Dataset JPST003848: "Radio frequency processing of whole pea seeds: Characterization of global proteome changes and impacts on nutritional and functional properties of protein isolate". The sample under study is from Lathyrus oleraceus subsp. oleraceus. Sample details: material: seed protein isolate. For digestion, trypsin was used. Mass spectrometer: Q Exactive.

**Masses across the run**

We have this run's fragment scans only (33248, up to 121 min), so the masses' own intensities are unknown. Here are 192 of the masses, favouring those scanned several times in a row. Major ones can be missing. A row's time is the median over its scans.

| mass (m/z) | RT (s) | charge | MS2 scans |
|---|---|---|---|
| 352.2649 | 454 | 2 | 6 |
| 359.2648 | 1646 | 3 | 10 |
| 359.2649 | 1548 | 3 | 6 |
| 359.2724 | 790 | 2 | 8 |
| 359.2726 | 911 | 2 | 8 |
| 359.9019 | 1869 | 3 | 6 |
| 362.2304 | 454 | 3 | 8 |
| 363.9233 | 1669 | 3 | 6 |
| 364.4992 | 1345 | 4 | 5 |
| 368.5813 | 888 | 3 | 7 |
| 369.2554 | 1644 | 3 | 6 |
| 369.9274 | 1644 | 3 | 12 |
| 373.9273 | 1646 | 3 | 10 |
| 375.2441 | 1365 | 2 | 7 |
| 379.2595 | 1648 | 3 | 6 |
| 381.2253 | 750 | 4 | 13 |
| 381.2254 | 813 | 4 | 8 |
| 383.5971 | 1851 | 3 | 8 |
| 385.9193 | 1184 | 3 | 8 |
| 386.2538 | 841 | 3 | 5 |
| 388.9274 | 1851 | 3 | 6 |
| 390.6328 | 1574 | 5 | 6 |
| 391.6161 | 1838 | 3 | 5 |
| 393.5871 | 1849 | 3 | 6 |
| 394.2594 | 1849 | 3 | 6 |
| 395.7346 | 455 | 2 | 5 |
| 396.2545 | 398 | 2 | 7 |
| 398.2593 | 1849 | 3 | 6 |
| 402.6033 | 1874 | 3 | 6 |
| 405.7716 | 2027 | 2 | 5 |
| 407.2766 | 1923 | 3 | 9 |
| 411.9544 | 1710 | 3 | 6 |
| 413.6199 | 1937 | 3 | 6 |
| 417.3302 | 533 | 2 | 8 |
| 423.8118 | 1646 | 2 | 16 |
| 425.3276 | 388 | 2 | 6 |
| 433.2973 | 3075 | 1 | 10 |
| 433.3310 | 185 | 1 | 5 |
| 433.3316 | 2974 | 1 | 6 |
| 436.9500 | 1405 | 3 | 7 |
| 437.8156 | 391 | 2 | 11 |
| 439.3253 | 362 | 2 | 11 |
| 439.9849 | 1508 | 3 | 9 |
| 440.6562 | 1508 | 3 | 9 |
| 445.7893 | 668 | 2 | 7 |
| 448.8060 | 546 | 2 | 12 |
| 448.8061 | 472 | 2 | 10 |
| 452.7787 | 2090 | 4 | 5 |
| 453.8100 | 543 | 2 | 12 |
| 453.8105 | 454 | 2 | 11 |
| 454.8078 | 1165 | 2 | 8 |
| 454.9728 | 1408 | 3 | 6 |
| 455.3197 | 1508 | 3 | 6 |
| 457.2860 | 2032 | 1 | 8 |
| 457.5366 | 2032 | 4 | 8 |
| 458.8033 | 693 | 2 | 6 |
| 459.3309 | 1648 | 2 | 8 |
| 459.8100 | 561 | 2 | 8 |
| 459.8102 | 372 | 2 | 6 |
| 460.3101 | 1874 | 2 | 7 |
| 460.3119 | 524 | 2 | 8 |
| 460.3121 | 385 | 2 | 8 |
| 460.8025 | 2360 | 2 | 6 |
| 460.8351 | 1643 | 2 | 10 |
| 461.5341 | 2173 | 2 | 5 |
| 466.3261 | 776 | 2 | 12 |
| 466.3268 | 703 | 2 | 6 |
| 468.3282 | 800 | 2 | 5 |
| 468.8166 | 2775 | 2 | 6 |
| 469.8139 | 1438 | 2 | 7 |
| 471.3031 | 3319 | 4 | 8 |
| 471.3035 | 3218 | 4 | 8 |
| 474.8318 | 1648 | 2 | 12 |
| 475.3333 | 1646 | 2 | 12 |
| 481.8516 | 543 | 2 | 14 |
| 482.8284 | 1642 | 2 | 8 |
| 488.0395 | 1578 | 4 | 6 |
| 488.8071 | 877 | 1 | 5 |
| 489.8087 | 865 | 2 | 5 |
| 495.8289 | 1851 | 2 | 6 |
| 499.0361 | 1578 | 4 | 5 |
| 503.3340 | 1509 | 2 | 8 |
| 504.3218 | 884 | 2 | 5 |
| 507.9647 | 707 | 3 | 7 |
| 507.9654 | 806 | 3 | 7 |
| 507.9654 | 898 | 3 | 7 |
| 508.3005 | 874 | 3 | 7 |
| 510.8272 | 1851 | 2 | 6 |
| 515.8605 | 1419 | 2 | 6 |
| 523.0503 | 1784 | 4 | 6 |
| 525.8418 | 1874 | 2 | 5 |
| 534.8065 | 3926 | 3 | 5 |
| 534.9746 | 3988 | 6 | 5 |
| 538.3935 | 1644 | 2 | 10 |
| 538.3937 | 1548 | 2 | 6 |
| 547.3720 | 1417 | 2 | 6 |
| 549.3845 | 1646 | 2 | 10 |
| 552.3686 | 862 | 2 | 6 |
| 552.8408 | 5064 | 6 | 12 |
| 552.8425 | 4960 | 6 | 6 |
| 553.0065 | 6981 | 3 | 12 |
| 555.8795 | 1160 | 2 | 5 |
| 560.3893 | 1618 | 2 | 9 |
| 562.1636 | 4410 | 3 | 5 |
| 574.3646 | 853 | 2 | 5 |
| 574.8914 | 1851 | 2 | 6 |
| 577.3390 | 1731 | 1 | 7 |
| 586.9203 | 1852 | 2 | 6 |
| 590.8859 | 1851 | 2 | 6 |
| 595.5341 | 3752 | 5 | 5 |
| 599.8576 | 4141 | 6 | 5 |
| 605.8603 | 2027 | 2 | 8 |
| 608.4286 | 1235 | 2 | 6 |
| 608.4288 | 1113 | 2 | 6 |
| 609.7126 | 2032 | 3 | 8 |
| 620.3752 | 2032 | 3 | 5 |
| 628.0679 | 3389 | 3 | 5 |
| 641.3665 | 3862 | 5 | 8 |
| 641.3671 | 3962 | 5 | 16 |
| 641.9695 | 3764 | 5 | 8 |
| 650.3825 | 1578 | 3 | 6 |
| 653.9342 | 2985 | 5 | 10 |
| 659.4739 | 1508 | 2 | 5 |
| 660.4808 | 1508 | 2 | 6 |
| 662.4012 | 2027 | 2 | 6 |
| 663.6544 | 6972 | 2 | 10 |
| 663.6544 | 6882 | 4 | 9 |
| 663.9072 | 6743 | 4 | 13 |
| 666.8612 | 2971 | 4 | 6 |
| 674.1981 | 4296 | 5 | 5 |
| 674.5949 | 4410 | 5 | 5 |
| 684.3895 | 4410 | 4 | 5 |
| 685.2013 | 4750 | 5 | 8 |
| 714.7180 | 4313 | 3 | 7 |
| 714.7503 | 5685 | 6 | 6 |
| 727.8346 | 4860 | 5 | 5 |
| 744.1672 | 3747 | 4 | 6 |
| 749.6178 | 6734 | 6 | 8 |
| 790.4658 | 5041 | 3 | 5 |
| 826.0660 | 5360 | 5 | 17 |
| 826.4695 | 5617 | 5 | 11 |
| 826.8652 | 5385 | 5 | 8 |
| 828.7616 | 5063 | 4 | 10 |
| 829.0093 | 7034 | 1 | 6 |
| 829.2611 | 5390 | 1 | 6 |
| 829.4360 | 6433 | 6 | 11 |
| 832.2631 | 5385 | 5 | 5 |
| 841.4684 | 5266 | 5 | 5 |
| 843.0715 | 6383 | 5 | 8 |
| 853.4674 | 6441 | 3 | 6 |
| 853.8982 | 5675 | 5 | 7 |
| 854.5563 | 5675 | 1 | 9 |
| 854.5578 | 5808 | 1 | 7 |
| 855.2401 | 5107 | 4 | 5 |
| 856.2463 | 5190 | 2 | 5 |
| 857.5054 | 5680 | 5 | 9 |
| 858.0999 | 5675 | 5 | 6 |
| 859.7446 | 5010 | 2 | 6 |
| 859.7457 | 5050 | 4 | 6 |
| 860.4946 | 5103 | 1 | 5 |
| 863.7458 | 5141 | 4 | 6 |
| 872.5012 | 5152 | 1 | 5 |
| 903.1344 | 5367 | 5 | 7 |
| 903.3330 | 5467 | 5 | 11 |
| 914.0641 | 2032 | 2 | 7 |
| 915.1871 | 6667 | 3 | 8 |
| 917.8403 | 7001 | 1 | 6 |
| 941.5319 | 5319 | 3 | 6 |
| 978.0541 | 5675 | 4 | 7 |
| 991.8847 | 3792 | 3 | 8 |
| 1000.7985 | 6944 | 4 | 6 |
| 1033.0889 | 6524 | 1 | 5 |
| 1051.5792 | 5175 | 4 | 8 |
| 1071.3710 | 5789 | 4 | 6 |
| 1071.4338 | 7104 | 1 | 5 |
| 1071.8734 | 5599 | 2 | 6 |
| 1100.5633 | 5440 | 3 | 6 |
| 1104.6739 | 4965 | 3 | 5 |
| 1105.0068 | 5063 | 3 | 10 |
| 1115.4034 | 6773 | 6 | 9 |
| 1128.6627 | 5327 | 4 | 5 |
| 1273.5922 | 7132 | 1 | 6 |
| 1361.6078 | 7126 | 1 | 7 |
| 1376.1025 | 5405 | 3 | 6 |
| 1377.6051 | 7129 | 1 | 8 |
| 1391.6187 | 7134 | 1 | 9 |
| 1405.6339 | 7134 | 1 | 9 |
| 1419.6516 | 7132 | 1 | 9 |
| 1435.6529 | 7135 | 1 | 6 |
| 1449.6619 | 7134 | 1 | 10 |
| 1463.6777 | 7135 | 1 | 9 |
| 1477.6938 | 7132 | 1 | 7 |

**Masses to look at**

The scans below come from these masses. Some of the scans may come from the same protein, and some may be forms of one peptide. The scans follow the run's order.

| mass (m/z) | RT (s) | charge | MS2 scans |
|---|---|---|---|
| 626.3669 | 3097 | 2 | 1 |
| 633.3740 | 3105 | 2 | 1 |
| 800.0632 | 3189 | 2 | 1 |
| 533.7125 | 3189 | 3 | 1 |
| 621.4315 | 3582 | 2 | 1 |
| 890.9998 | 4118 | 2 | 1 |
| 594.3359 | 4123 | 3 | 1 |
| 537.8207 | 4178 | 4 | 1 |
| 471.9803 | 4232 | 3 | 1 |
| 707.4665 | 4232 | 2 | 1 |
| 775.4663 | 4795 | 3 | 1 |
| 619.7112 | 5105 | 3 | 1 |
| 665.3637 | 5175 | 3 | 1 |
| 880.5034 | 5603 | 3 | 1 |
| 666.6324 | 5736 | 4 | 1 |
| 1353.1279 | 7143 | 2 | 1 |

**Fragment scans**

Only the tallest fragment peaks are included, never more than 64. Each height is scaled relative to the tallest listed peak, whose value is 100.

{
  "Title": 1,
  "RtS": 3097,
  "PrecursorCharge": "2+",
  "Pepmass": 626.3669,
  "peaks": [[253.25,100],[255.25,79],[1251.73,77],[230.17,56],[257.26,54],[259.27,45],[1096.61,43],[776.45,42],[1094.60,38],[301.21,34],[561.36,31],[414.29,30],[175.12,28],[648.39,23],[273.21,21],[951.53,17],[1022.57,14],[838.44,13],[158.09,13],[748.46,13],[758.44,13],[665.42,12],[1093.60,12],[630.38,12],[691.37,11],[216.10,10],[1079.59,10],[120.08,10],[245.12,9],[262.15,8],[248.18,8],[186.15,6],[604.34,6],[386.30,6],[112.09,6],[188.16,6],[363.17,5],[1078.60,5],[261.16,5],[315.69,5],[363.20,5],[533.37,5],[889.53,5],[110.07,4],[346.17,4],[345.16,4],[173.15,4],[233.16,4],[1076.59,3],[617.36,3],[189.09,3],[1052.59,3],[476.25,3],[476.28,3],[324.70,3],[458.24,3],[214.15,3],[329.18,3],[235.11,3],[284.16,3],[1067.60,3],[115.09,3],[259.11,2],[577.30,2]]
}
Proposed sequence: (+229.16)-ALFSQITSR
Conf.: very high
Assigned peaks:
mz,ion
175.12,y1
262.15,y2
363.20,y3
476.28,y4
604.34,y5
691.37,y6
838.44,y7
951.53,y8
301.21,b1
414.29,b2
561.36,b3
648.39,b4
776.45,b5
889.53,b6
158.09,y1-NH3
245.12,y2-NH3
346.17,y3-NH3
630.38,b4-H2O
758.44,b5-H2O
273.21,a1
386.30,a2
533.37,a3
748.46,a5
617.36,precursor-H2O++
1251.73,precursor
329.18,int. SQI
345.16,int. FSQ-H2O
363.17,int. FSQ
476.25,int. LFSQ
112.09,imm. R-NH3
120.08,imm. F
230.17,whole tag

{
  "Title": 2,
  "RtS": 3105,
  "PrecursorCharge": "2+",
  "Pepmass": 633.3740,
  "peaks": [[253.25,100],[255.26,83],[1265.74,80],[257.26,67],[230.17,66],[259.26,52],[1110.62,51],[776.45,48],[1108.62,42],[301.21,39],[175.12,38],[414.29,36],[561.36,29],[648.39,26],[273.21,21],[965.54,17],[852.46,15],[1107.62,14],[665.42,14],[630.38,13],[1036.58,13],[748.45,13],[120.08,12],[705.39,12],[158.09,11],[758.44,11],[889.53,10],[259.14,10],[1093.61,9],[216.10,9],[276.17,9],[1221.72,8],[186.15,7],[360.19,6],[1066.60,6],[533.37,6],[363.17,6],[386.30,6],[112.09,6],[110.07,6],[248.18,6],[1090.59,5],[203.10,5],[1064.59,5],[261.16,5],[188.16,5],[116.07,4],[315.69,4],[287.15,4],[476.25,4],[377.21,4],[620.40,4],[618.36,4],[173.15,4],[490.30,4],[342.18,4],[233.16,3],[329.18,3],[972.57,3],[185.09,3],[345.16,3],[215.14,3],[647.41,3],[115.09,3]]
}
Proposed sequence: (+229.16)-ALFSQITTR
Conf.: very high
Assigned peaks:
mz,ion
175.12,y1
276.17,y2
377.21,y3
490.30,y4
618.36,y5
705.39,y6
852.46,y7
965.54,y8
301.21,b1
414.29,b2
561.36,b3
648.39,b4
776.45,b5
889.53,b6
158.09,y1-NH3
259.14,y2-NH3
360.19,y3-NH3
630.38,b4-H2O
758.44,b5-H2O
972.57,b7-H2O
273.21,a1
386.30,a2
533.37,a3
620.40,a4
748.45,a5
1265.74,precursor
329.18,int. SQI
345.16,int. FSQ-H2O
363.17,int. FSQ
476.25,int. LFSQ
112.09,imm. R-NH3
120.08,imm. F
230.17,whole tag

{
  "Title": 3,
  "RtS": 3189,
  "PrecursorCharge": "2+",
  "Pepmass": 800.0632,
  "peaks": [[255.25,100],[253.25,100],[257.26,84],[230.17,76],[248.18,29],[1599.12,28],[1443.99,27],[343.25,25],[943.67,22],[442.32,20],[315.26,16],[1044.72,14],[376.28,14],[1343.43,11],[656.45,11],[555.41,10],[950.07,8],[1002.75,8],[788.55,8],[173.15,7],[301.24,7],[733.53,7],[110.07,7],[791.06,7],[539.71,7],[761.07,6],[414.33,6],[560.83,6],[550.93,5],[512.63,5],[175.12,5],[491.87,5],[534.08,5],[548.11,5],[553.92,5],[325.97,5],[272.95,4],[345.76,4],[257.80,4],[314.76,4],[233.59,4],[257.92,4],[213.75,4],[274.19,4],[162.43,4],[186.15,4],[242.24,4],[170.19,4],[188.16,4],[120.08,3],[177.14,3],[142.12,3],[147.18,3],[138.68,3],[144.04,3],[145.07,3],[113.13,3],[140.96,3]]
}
Proposed sequence: (+229.16)-LVITPIK(+229.16)K(+229.16)
Conf.: very high
Assigned peaks:
mz,ion
376.28,y1
733.53,y2
943.67,y4
1044.72,y5
343.25,b1
442.32,b2
555.41,b3
656.45,b4
315.26,a1
414.33,a2
791.06,precursor-H2O++
1599.12,precursor
230.17,whole tag

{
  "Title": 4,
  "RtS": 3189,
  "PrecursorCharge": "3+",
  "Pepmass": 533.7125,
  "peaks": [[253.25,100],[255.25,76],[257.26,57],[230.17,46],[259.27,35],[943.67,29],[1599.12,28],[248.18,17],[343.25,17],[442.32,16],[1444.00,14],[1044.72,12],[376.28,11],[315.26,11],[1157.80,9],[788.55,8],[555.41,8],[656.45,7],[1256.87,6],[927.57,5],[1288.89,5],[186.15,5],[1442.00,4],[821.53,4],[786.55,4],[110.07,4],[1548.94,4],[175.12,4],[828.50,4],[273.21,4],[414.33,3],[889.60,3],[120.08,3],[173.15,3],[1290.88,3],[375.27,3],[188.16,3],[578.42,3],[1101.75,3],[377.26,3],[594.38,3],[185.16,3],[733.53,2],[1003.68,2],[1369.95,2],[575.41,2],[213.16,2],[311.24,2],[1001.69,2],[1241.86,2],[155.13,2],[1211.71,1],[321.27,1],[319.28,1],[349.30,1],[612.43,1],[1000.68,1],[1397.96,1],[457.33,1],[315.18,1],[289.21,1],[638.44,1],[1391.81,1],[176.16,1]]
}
The same neutral mass as scan 3, at another charge and at about the same time. Recurring here: scan 3's b1, b2, b3, b4, y1, y2, y4 and y5.
Proposed sequence: (+229.16)-LVITPIK(+229.16)K(+229.16)
Conf.: very high
Assigned peaks:
mz,ion
376.28,y1
733.53,y2
943.67,y4
1044.72,y5
1157.80,y6
1256.87,y7
343.25,b1
442.32,b2
555.41,b3
656.45,b4
612.43,b7++
638.44,b4-H2O
315.26,a1
414.33,a2
1599.12,precursor
230.17,whole tag

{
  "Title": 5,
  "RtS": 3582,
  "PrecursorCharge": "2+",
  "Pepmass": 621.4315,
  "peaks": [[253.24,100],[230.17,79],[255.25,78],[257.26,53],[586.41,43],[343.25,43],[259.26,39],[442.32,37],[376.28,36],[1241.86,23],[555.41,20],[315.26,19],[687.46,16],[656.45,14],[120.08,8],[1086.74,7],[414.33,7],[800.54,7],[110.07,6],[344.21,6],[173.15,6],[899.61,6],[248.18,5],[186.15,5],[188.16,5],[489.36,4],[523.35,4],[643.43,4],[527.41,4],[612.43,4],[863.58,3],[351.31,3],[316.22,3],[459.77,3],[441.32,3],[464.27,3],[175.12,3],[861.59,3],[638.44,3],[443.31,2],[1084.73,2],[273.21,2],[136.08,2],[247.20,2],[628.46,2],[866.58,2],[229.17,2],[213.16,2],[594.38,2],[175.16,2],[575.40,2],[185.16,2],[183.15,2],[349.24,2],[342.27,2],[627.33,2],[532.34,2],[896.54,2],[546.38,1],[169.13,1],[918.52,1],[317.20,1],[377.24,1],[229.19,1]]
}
Against scan 3, this peptide measures about 357.26 Da lighter. Recurring here: that scan's b1, b2, b3, b4 and y1. Shifted by that mass: scan 3's y4 to 586.41 (y3 here), y5 to 687.46 (y4 here).
Proposed sequence: (+229.16)-LVITPIK(+229.16)
Conf.: very high
Assigned peaks:
mz,ion
376.28,y1
489.36,y2
586.41,y3
687.46,y4
800.54,y5
899.61,y6
343.25,b1
442.32,b2
555.41,b3
656.45,b4
866.58,b6
638.44,b4-H2O
315.26,a1
414.33,a2
527.41,a3
628.46,a4
612.43,precursor-H2O++
1241.86,precursor
230.17,whole tag

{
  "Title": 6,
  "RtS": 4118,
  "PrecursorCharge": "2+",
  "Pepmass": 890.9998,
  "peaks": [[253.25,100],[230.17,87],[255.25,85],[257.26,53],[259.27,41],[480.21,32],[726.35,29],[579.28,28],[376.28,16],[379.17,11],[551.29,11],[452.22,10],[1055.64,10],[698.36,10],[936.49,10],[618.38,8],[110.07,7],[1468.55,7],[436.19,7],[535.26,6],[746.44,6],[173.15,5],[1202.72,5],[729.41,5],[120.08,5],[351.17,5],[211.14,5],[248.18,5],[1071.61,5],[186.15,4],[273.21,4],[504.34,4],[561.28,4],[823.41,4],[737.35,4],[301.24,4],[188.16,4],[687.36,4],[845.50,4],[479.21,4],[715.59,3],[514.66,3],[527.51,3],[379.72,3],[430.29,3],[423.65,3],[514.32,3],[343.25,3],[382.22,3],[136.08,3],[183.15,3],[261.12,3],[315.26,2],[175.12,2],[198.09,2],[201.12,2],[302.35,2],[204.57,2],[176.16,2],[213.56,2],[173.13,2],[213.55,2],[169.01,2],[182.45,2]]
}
Proposed sequence: [+229.1629]-C[+45.9877]TVFPLVQNQK[+229.1629]
Conf.: high
Assigned peaks:
mz,ion
376.28,y1
504.34,y2
618.38,y3
746.44,y4
845.50,y5
1055.64,y7
1202.72,y8
379.17,b1
480.21,b2
579.28,b3
726.35,b4
823.41,b5
936.49,b6
729.41,y4-NH3
561.28,b3-H2O
351.17,a1
452.22,a2
551.29,a3
698.36,a4
120.08,imm. F
230.17,whole tag

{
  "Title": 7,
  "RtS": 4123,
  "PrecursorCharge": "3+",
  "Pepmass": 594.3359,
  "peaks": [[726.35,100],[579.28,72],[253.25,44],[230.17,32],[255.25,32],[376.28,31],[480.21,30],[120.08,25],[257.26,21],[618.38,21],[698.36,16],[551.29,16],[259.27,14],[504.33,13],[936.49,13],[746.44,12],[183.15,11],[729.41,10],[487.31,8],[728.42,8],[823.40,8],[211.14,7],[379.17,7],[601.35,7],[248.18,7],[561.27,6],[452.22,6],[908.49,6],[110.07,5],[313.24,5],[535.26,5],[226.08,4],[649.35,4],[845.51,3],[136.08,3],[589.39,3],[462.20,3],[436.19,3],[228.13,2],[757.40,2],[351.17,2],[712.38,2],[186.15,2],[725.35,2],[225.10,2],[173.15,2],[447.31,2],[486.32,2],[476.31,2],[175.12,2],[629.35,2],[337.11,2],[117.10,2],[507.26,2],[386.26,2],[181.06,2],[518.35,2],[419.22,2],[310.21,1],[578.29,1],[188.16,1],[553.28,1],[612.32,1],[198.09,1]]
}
The same neutral mass as scan 6, at another charge and at about the same time. Recurring here: that scan's b4, b5, b6, y1, y2, y3, y4 and y5.
Proposed sequence: [+229.1629]-C[+45.9877]TVFPLVQNQK[+229.1629]
Conf.: high
Assigned peaks:
mz,ion
376.28,y1
504.33,y2
618.38,y3
746.44,y4
845.51,y5
379.17,b1
480.21,b2
579.28,b3
726.35,b4
823.40,b5
936.49,b6
486.32,y2-H2O
487.31,y2-NH3
601.35,y3-NH3
729.41,y4-NH3
462.20,b2-H2O
561.27,b3-H2O
351.17,a1
452.22,a2
551.29,a3
698.36,a4
908.49,a6
183.15,int. PL-CO
211.14,int. PL
228.13,int. VQ
310.21,int. PLV
120.08,imm. F
230.17,whole tag

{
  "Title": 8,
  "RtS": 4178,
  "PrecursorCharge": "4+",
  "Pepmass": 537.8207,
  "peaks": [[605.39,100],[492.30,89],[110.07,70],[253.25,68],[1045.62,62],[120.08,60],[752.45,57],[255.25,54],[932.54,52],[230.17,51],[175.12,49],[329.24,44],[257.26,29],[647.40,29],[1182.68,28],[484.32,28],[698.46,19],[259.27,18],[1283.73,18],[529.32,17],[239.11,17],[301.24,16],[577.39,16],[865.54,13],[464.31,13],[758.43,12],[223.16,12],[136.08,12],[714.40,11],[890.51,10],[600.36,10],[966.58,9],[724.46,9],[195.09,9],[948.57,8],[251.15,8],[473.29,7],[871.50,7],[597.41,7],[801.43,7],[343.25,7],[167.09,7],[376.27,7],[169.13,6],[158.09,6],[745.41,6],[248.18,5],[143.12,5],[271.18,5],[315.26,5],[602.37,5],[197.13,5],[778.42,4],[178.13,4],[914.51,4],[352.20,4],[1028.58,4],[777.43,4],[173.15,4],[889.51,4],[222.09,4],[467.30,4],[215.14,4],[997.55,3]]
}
Proposed sequence: (+229.16)-VYLFLTHLGIDK(+229.16)DR
Conf.: very high
Assigned peaks:
mz,ion
175.12,y1
647.40,y3
932.54,y6
1045.62,y7
1182.68,y8
1283.73,y9
329.24,b1
492.30,b2
605.39,b3
752.45,b4
865.54,b5
966.58,b6
158.09,y1-NH3
745.41,y4-NH3
948.57,b6-H2O
301.24,a1
464.31,a2
577.39,a3
724.46,a4
197.13,int. LT-H2O
215.14,int. LT
223.16,int. HL-CO
239.11,int. TH
251.15,int. HL
352.20,int. LTH
473.29,int. DK(+229.16)
110.07,imm. H
120.08,imm. F
136.08,imm. Y
230.17,whole tag

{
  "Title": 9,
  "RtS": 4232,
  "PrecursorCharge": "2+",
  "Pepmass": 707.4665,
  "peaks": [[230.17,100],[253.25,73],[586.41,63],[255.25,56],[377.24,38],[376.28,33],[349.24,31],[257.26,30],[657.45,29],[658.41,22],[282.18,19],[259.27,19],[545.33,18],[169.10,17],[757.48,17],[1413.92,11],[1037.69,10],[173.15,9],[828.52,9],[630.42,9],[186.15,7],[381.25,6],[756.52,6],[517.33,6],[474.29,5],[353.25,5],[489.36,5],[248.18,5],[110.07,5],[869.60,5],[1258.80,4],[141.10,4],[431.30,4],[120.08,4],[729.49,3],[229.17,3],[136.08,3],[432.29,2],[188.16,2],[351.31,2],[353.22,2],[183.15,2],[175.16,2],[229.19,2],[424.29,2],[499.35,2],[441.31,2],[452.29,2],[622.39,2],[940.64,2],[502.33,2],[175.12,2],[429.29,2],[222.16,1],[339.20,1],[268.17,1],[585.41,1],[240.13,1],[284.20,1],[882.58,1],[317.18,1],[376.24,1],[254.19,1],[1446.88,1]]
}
Proposed sequence: (+229.16)-FPALVAPIK(+229.16)
Conf.: very high
Assigned peaks:
mz,ion
376.28,y1
489.36,y2
586.41,y3
657.45,y4
756.52,y5
869.60,y6
940.64,y7
1037.69,y8
377.24,b1
474.29,b2
545.33,b3
658.41,b4
757.48,b5
828.52,b6
349.24,a1
517.33,a3
630.42,a4
729.49,a5
1413.92,precursor
141.10,int. PA-CO
169.10,int. PA
268.17,int. VAP
282.18,int. PAL
284.20,int. ALV
381.25,int. PALV
452.29,int. PALVA
120.08,imm. F
230.17,whole tag

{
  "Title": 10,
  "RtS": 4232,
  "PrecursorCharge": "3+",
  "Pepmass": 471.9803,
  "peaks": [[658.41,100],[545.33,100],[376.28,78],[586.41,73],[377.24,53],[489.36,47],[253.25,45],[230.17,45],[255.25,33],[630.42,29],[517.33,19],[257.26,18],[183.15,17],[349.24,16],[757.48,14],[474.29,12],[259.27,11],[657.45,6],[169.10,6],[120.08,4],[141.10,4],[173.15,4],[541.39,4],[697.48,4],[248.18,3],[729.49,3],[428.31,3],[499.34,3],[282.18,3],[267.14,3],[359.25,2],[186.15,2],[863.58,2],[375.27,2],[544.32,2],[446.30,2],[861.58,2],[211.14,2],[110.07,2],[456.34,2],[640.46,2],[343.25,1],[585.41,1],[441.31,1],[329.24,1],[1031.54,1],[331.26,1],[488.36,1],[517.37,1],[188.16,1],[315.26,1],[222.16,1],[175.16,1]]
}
Same neutral mass as scan 9, at another charge and at about the same time. The peaks in common include scan 9's b2, b3, b4, b5, y1, y2, y3 and y4.
Proposed sequence: (+229.16)-FPALVAPIK(+229.16)
Conf.: very high
Assigned peaks:
mz,ion
376.28,y1
489.36,y2
586.41,y3
657.45,y4
377.24,b1
474.29,b2
545.33,b3
658.41,b4
757.48,b5
359.25,y1-NH3
349.24,a1
446.30,a2
517.33,a3
630.42,a4
729.49,a5
141.10,int. PA-CO
169.10,int. PA
183.15,int. PI-CO
211.14,int. PI
282.18,int. PAL
120.08,imm. F
230.17,whole tag

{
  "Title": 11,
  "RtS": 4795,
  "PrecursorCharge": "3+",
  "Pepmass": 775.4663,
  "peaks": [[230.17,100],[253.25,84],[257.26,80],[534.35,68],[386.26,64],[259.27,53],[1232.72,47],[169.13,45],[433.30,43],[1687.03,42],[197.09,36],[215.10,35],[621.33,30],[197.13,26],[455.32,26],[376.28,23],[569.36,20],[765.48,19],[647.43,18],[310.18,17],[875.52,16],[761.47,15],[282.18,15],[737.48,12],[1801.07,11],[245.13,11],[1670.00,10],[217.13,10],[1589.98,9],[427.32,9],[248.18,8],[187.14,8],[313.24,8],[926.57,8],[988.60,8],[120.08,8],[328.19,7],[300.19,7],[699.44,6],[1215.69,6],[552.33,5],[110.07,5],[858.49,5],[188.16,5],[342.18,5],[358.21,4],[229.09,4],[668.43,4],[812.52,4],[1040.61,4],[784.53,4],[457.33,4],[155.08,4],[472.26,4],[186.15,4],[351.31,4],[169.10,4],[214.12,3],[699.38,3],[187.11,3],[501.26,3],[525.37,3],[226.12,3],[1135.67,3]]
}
Proposed sequence: (+42.01)-ATIPVNPK(+229.16)PFLNNLTGK(+229.16)
Conf.: very high
Assigned peaks:
mz,ion
376.28,y1
433.30,y2
534.35,y3
647.43,y4
761.47,y5
875.52,y6
988.60,y7
1135.67,y8
1232.72,y9
1589.98,y10
1687.03,y11
1801.07,y12
215.10,b2
328.19,b3
858.49,y6-NH3
1215.69,y9-NH3
1670.00,y11-NH3
197.09,b2-H2O
310.18,b3-H2O
187.11,a2
300.19,a3
169.13,int. PV-CO
197.13,int. PV
214.12,int. VN
217.13,int. PF-CO
229.09,int. NN
245.13,int. PF
342.18,int. LNN
358.21,int. PFL
427.32,int. PK(+229.16)-CO
455.32,int. PK(+229.16)
472.26,int. PFLN
569.36,int. NPK(+229.16)
668.43,int. VNPK(+229.16)
699.38,int. PFLNNL
699.44,int. PK(+229.16)PF
765.48,int. PVNPK(+229.16)
812.52,int. PK(+229.16)PFL
926.57,int. PK(+229.16)PFLN
120.08,imm. F
230.17,whole tag

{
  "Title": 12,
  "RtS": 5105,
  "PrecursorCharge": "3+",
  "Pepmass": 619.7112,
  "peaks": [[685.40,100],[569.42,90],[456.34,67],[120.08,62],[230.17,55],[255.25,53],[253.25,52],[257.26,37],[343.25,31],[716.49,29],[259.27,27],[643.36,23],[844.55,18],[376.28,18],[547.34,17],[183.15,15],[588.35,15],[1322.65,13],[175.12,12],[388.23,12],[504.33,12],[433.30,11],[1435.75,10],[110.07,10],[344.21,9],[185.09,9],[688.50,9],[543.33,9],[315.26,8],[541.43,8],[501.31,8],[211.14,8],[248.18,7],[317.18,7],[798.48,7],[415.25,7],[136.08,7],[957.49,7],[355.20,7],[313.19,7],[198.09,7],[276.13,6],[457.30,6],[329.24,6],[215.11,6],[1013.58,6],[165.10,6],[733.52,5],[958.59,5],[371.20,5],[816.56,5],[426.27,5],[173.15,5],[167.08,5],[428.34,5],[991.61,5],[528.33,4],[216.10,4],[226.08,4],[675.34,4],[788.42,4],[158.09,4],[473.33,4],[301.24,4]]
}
Proposed sequence: (+229.16)-LLIFQNTLPSLGVGR
Conf.: very high
Assigned peaks:
mz,ion
175.12,y1
388.23,y4
501.31,y5
588.35,y6
685.40,y7
798.48,y8
1013.58,y10
343.25,b1
456.34,b2
569.42,b3
716.49,b4
844.55,b5
958.59,b6
158.09,y1-NH3
215.11,y2-NH3
371.20,y4-NH3
315.26,a1
428.34,a2
541.43,a3
688.50,a4
816.56,a5
167.08,int. PS-H2O
183.15,int. LP-CO
185.09,int. PS
198.09,int. NT-H2O
211.14,int. LP
216.10,int. NT
276.13,int. FQ
355.20,int. PSLG
120.08,imm. F
230.17,whole tag

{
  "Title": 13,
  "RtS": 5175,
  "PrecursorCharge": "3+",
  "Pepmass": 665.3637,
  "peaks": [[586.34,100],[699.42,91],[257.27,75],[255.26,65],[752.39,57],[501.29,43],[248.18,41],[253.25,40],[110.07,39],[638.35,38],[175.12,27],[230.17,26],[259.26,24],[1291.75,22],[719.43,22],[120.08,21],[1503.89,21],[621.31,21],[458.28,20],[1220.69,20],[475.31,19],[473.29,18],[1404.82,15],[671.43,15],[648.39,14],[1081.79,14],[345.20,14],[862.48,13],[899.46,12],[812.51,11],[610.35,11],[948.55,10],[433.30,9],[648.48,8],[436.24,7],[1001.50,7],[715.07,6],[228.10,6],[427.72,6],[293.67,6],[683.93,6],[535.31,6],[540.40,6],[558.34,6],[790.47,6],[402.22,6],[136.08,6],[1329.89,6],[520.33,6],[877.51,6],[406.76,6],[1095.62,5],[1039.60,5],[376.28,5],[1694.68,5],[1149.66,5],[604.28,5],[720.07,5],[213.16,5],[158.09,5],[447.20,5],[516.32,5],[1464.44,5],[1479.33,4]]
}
Proposed sequence: (+229.16)-DGVHNFFATFIEVLR
Conf.: very high
Assigned peaks:
mz,ion
175.12,y1
516.32,y4
877.51,y7
948.55,y8
1095.62,y9
345.20,b1
402.22,b2
501.29,b3
638.35,b4
752.39,b5
899.46,b6
158.09,y1-NH3
473.29,a3
610.35,a4
110.07,imm. H
120.08,imm. F
230.17,whole tag

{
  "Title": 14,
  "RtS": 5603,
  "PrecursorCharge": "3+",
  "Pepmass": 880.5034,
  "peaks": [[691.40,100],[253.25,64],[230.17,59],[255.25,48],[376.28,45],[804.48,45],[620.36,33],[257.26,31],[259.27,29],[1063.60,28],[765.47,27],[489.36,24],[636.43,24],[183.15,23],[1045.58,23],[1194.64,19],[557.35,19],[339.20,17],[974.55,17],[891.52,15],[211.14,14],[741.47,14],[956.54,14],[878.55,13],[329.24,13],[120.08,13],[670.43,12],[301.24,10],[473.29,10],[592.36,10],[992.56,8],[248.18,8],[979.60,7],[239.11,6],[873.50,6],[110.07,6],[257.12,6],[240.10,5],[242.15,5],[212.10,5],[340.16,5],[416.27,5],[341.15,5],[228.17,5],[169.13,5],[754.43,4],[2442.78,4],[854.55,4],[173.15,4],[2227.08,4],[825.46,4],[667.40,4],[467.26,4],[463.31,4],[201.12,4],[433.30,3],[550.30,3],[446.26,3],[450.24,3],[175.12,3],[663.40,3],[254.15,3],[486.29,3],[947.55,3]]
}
Proposed sequence: (+229.16)-VSGFALSTAMPIQQTIEFLK(+229.16)
Conf.: very high
Assigned peaks:
mz,ion
376.28,y1
489.36,y2
636.43,y3
765.47,y4
878.55,y5
979.60,y6
329.24,b1
416.27,b2
473.29,b3
620.36,b4
691.40,b5
804.48,b6
891.52,b7
992.56,b8
1063.60,b9
1194.64,b10
873.50,b7-H2O
974.55,b8-H2O
1045.58,b9-H2O
301.24,a1
592.36,a4
663.40,a5
183.15,int. PI-CO
201.12,int. LS
211.14,int. PI
242.15,int. IQ
257.12,int. QQ
339.20,int. PIQ
467.26,int. PIQQ
120.08,imm. F
230.17,whole tag

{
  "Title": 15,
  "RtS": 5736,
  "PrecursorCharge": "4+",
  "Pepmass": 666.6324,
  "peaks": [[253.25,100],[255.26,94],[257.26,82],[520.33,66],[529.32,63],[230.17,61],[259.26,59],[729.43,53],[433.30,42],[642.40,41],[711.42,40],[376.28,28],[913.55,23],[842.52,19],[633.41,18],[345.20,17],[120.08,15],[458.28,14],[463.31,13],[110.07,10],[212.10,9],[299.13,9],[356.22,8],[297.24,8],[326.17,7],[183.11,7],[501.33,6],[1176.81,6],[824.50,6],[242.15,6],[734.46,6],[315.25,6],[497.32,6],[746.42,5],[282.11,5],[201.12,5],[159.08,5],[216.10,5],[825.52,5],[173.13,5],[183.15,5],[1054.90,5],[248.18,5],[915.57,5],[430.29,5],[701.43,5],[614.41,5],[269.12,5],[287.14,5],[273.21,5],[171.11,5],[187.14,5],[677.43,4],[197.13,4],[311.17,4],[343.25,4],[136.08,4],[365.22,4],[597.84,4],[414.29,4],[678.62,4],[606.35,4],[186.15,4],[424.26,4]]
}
Proposed sequence: (+229.16)-DLALSLASQTVLGAASMATLSGK(+229.16)
Conf.: very high
Assigned peaks:
mz,ion
376.28,y1
433.30,y2
520.33,y3
633.41,y4
734.46,y5
345.20,b1
458.28,b2
529.32,b3
642.40,b4
729.43,b5
842.52,b6
913.55,b7
711.42,b5-H2O
824.50,b6-H2O
430.29,a2
501.33,a3
614.41,a4
701.43,a5
159.08,int. AS
171.11,int. LG
173.13,int. LS-CO
183.11,int. LS-H2O
201.12,int. LS
216.10,int. SQ
242.15,int. LGA
269.12,int. ASQ-H2O
287.14,int. ASQ
230.17,whole tag

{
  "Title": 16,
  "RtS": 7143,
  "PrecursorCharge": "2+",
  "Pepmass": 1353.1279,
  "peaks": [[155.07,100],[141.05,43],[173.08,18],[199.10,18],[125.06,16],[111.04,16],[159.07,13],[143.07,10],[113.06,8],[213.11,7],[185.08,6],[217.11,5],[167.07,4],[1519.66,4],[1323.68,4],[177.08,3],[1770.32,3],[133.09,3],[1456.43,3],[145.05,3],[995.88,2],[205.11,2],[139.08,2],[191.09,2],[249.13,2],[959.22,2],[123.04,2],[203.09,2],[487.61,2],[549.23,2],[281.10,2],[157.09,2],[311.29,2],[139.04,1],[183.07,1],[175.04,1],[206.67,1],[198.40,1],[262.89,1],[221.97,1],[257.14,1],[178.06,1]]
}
Proposed sequence: no confident match

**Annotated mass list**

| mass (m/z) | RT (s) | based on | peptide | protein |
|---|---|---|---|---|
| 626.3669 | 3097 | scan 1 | (+229.16)-ALFSQITSR | NAD(P)-binding domain-containing protein (A0A9D5A2H6) |
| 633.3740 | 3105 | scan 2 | (+229.16)-ALFSQITTR | a variant or close relative of NAD(P)-binding domain-containing protein (A0A9D5A2H6) |
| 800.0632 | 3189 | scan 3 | (+229.16)-LVITPIK(+229.16)K(+229.16) | glycine--tRNA ligase (A0A9D4Y4F8) |
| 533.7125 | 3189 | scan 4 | (+229.16)-LVITPIK(+229.16)K(+229.16) | glycine--tRNA ligase (A0A9D4Y4F8) |
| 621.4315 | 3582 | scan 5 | (+229.16)-LVITPIK(+229.16) | glycine--tRNA ligase (A0A9D4Y4F8) |
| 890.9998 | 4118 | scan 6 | [+229.1629]-C[+45.9877]TVFPLVQNQK[+229.1629] | glycine--tRNA ligase (A0A9D4Y4F8) |
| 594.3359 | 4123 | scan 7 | [+229.1629]-C[+45.9877]TVFPLVQNQK[+229.1629] | glycine--tRNA ligase (A0A9D4Y4F8) |
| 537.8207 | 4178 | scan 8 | (+229.16)-VYLFLTHLGIDK(+229.16)DR | glycine--tRNA ligase (A0A9D4Y4F8) |
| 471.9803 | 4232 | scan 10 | (+229.16)-FPALVAPIK(+229.16) | glycine--tRNA ligase (A0A9D4Y4F8) |
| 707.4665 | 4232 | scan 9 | (+229.16)-FPALVAPIK(+229.16) | glycine--tRNA ligase (A0A9D4Y4F8) |
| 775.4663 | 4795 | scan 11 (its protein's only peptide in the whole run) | (+42.01)-ATIPVNPK(+229.16)PFLNNLTGK(+229.16) | Sm protein F (A0A9D4X730) (rests on one peptide) |
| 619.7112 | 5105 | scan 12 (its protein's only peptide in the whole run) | (+229.16)-LLIFQNTLPSLGVGR | Protein transport protein Sec24-like At3g07100 (A0A9D4XT39) (rests on one peptide) |
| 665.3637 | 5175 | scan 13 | (+229.16)-DGVHNFFATFIEVLR | Glucose-6-phosphate isomerase (A0A9D5BAR9) |
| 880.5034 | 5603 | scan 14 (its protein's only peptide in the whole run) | (+229.16)-VSGFALSTAMPIQQTIEFLK(+229.16) | Sucrose-phosphate synthase (A0A9D4WY42) (rests on one peptide) |
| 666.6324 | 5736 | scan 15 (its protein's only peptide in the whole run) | (+229.16)-DLALSLASQTVLGAASMATLSGK(+229.16) | PROC (rests on one peptide) |
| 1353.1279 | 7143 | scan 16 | unassigned | - |

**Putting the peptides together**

- Scans 1 and 2: 2 peptides of NAD(P)-binding domain-containing protein (KIW84_076528, A0A9D5A2H6) or of its close relatives.
- Scans 3, 4, 5, 6, 7, 8, 9 and 10: 5 peptides of glycine--tRNA ligase (KIW84_036266, A0A9D4Y4F8). These scans cover residues 400-413, 482-489 and 599-618 of its 719 residues.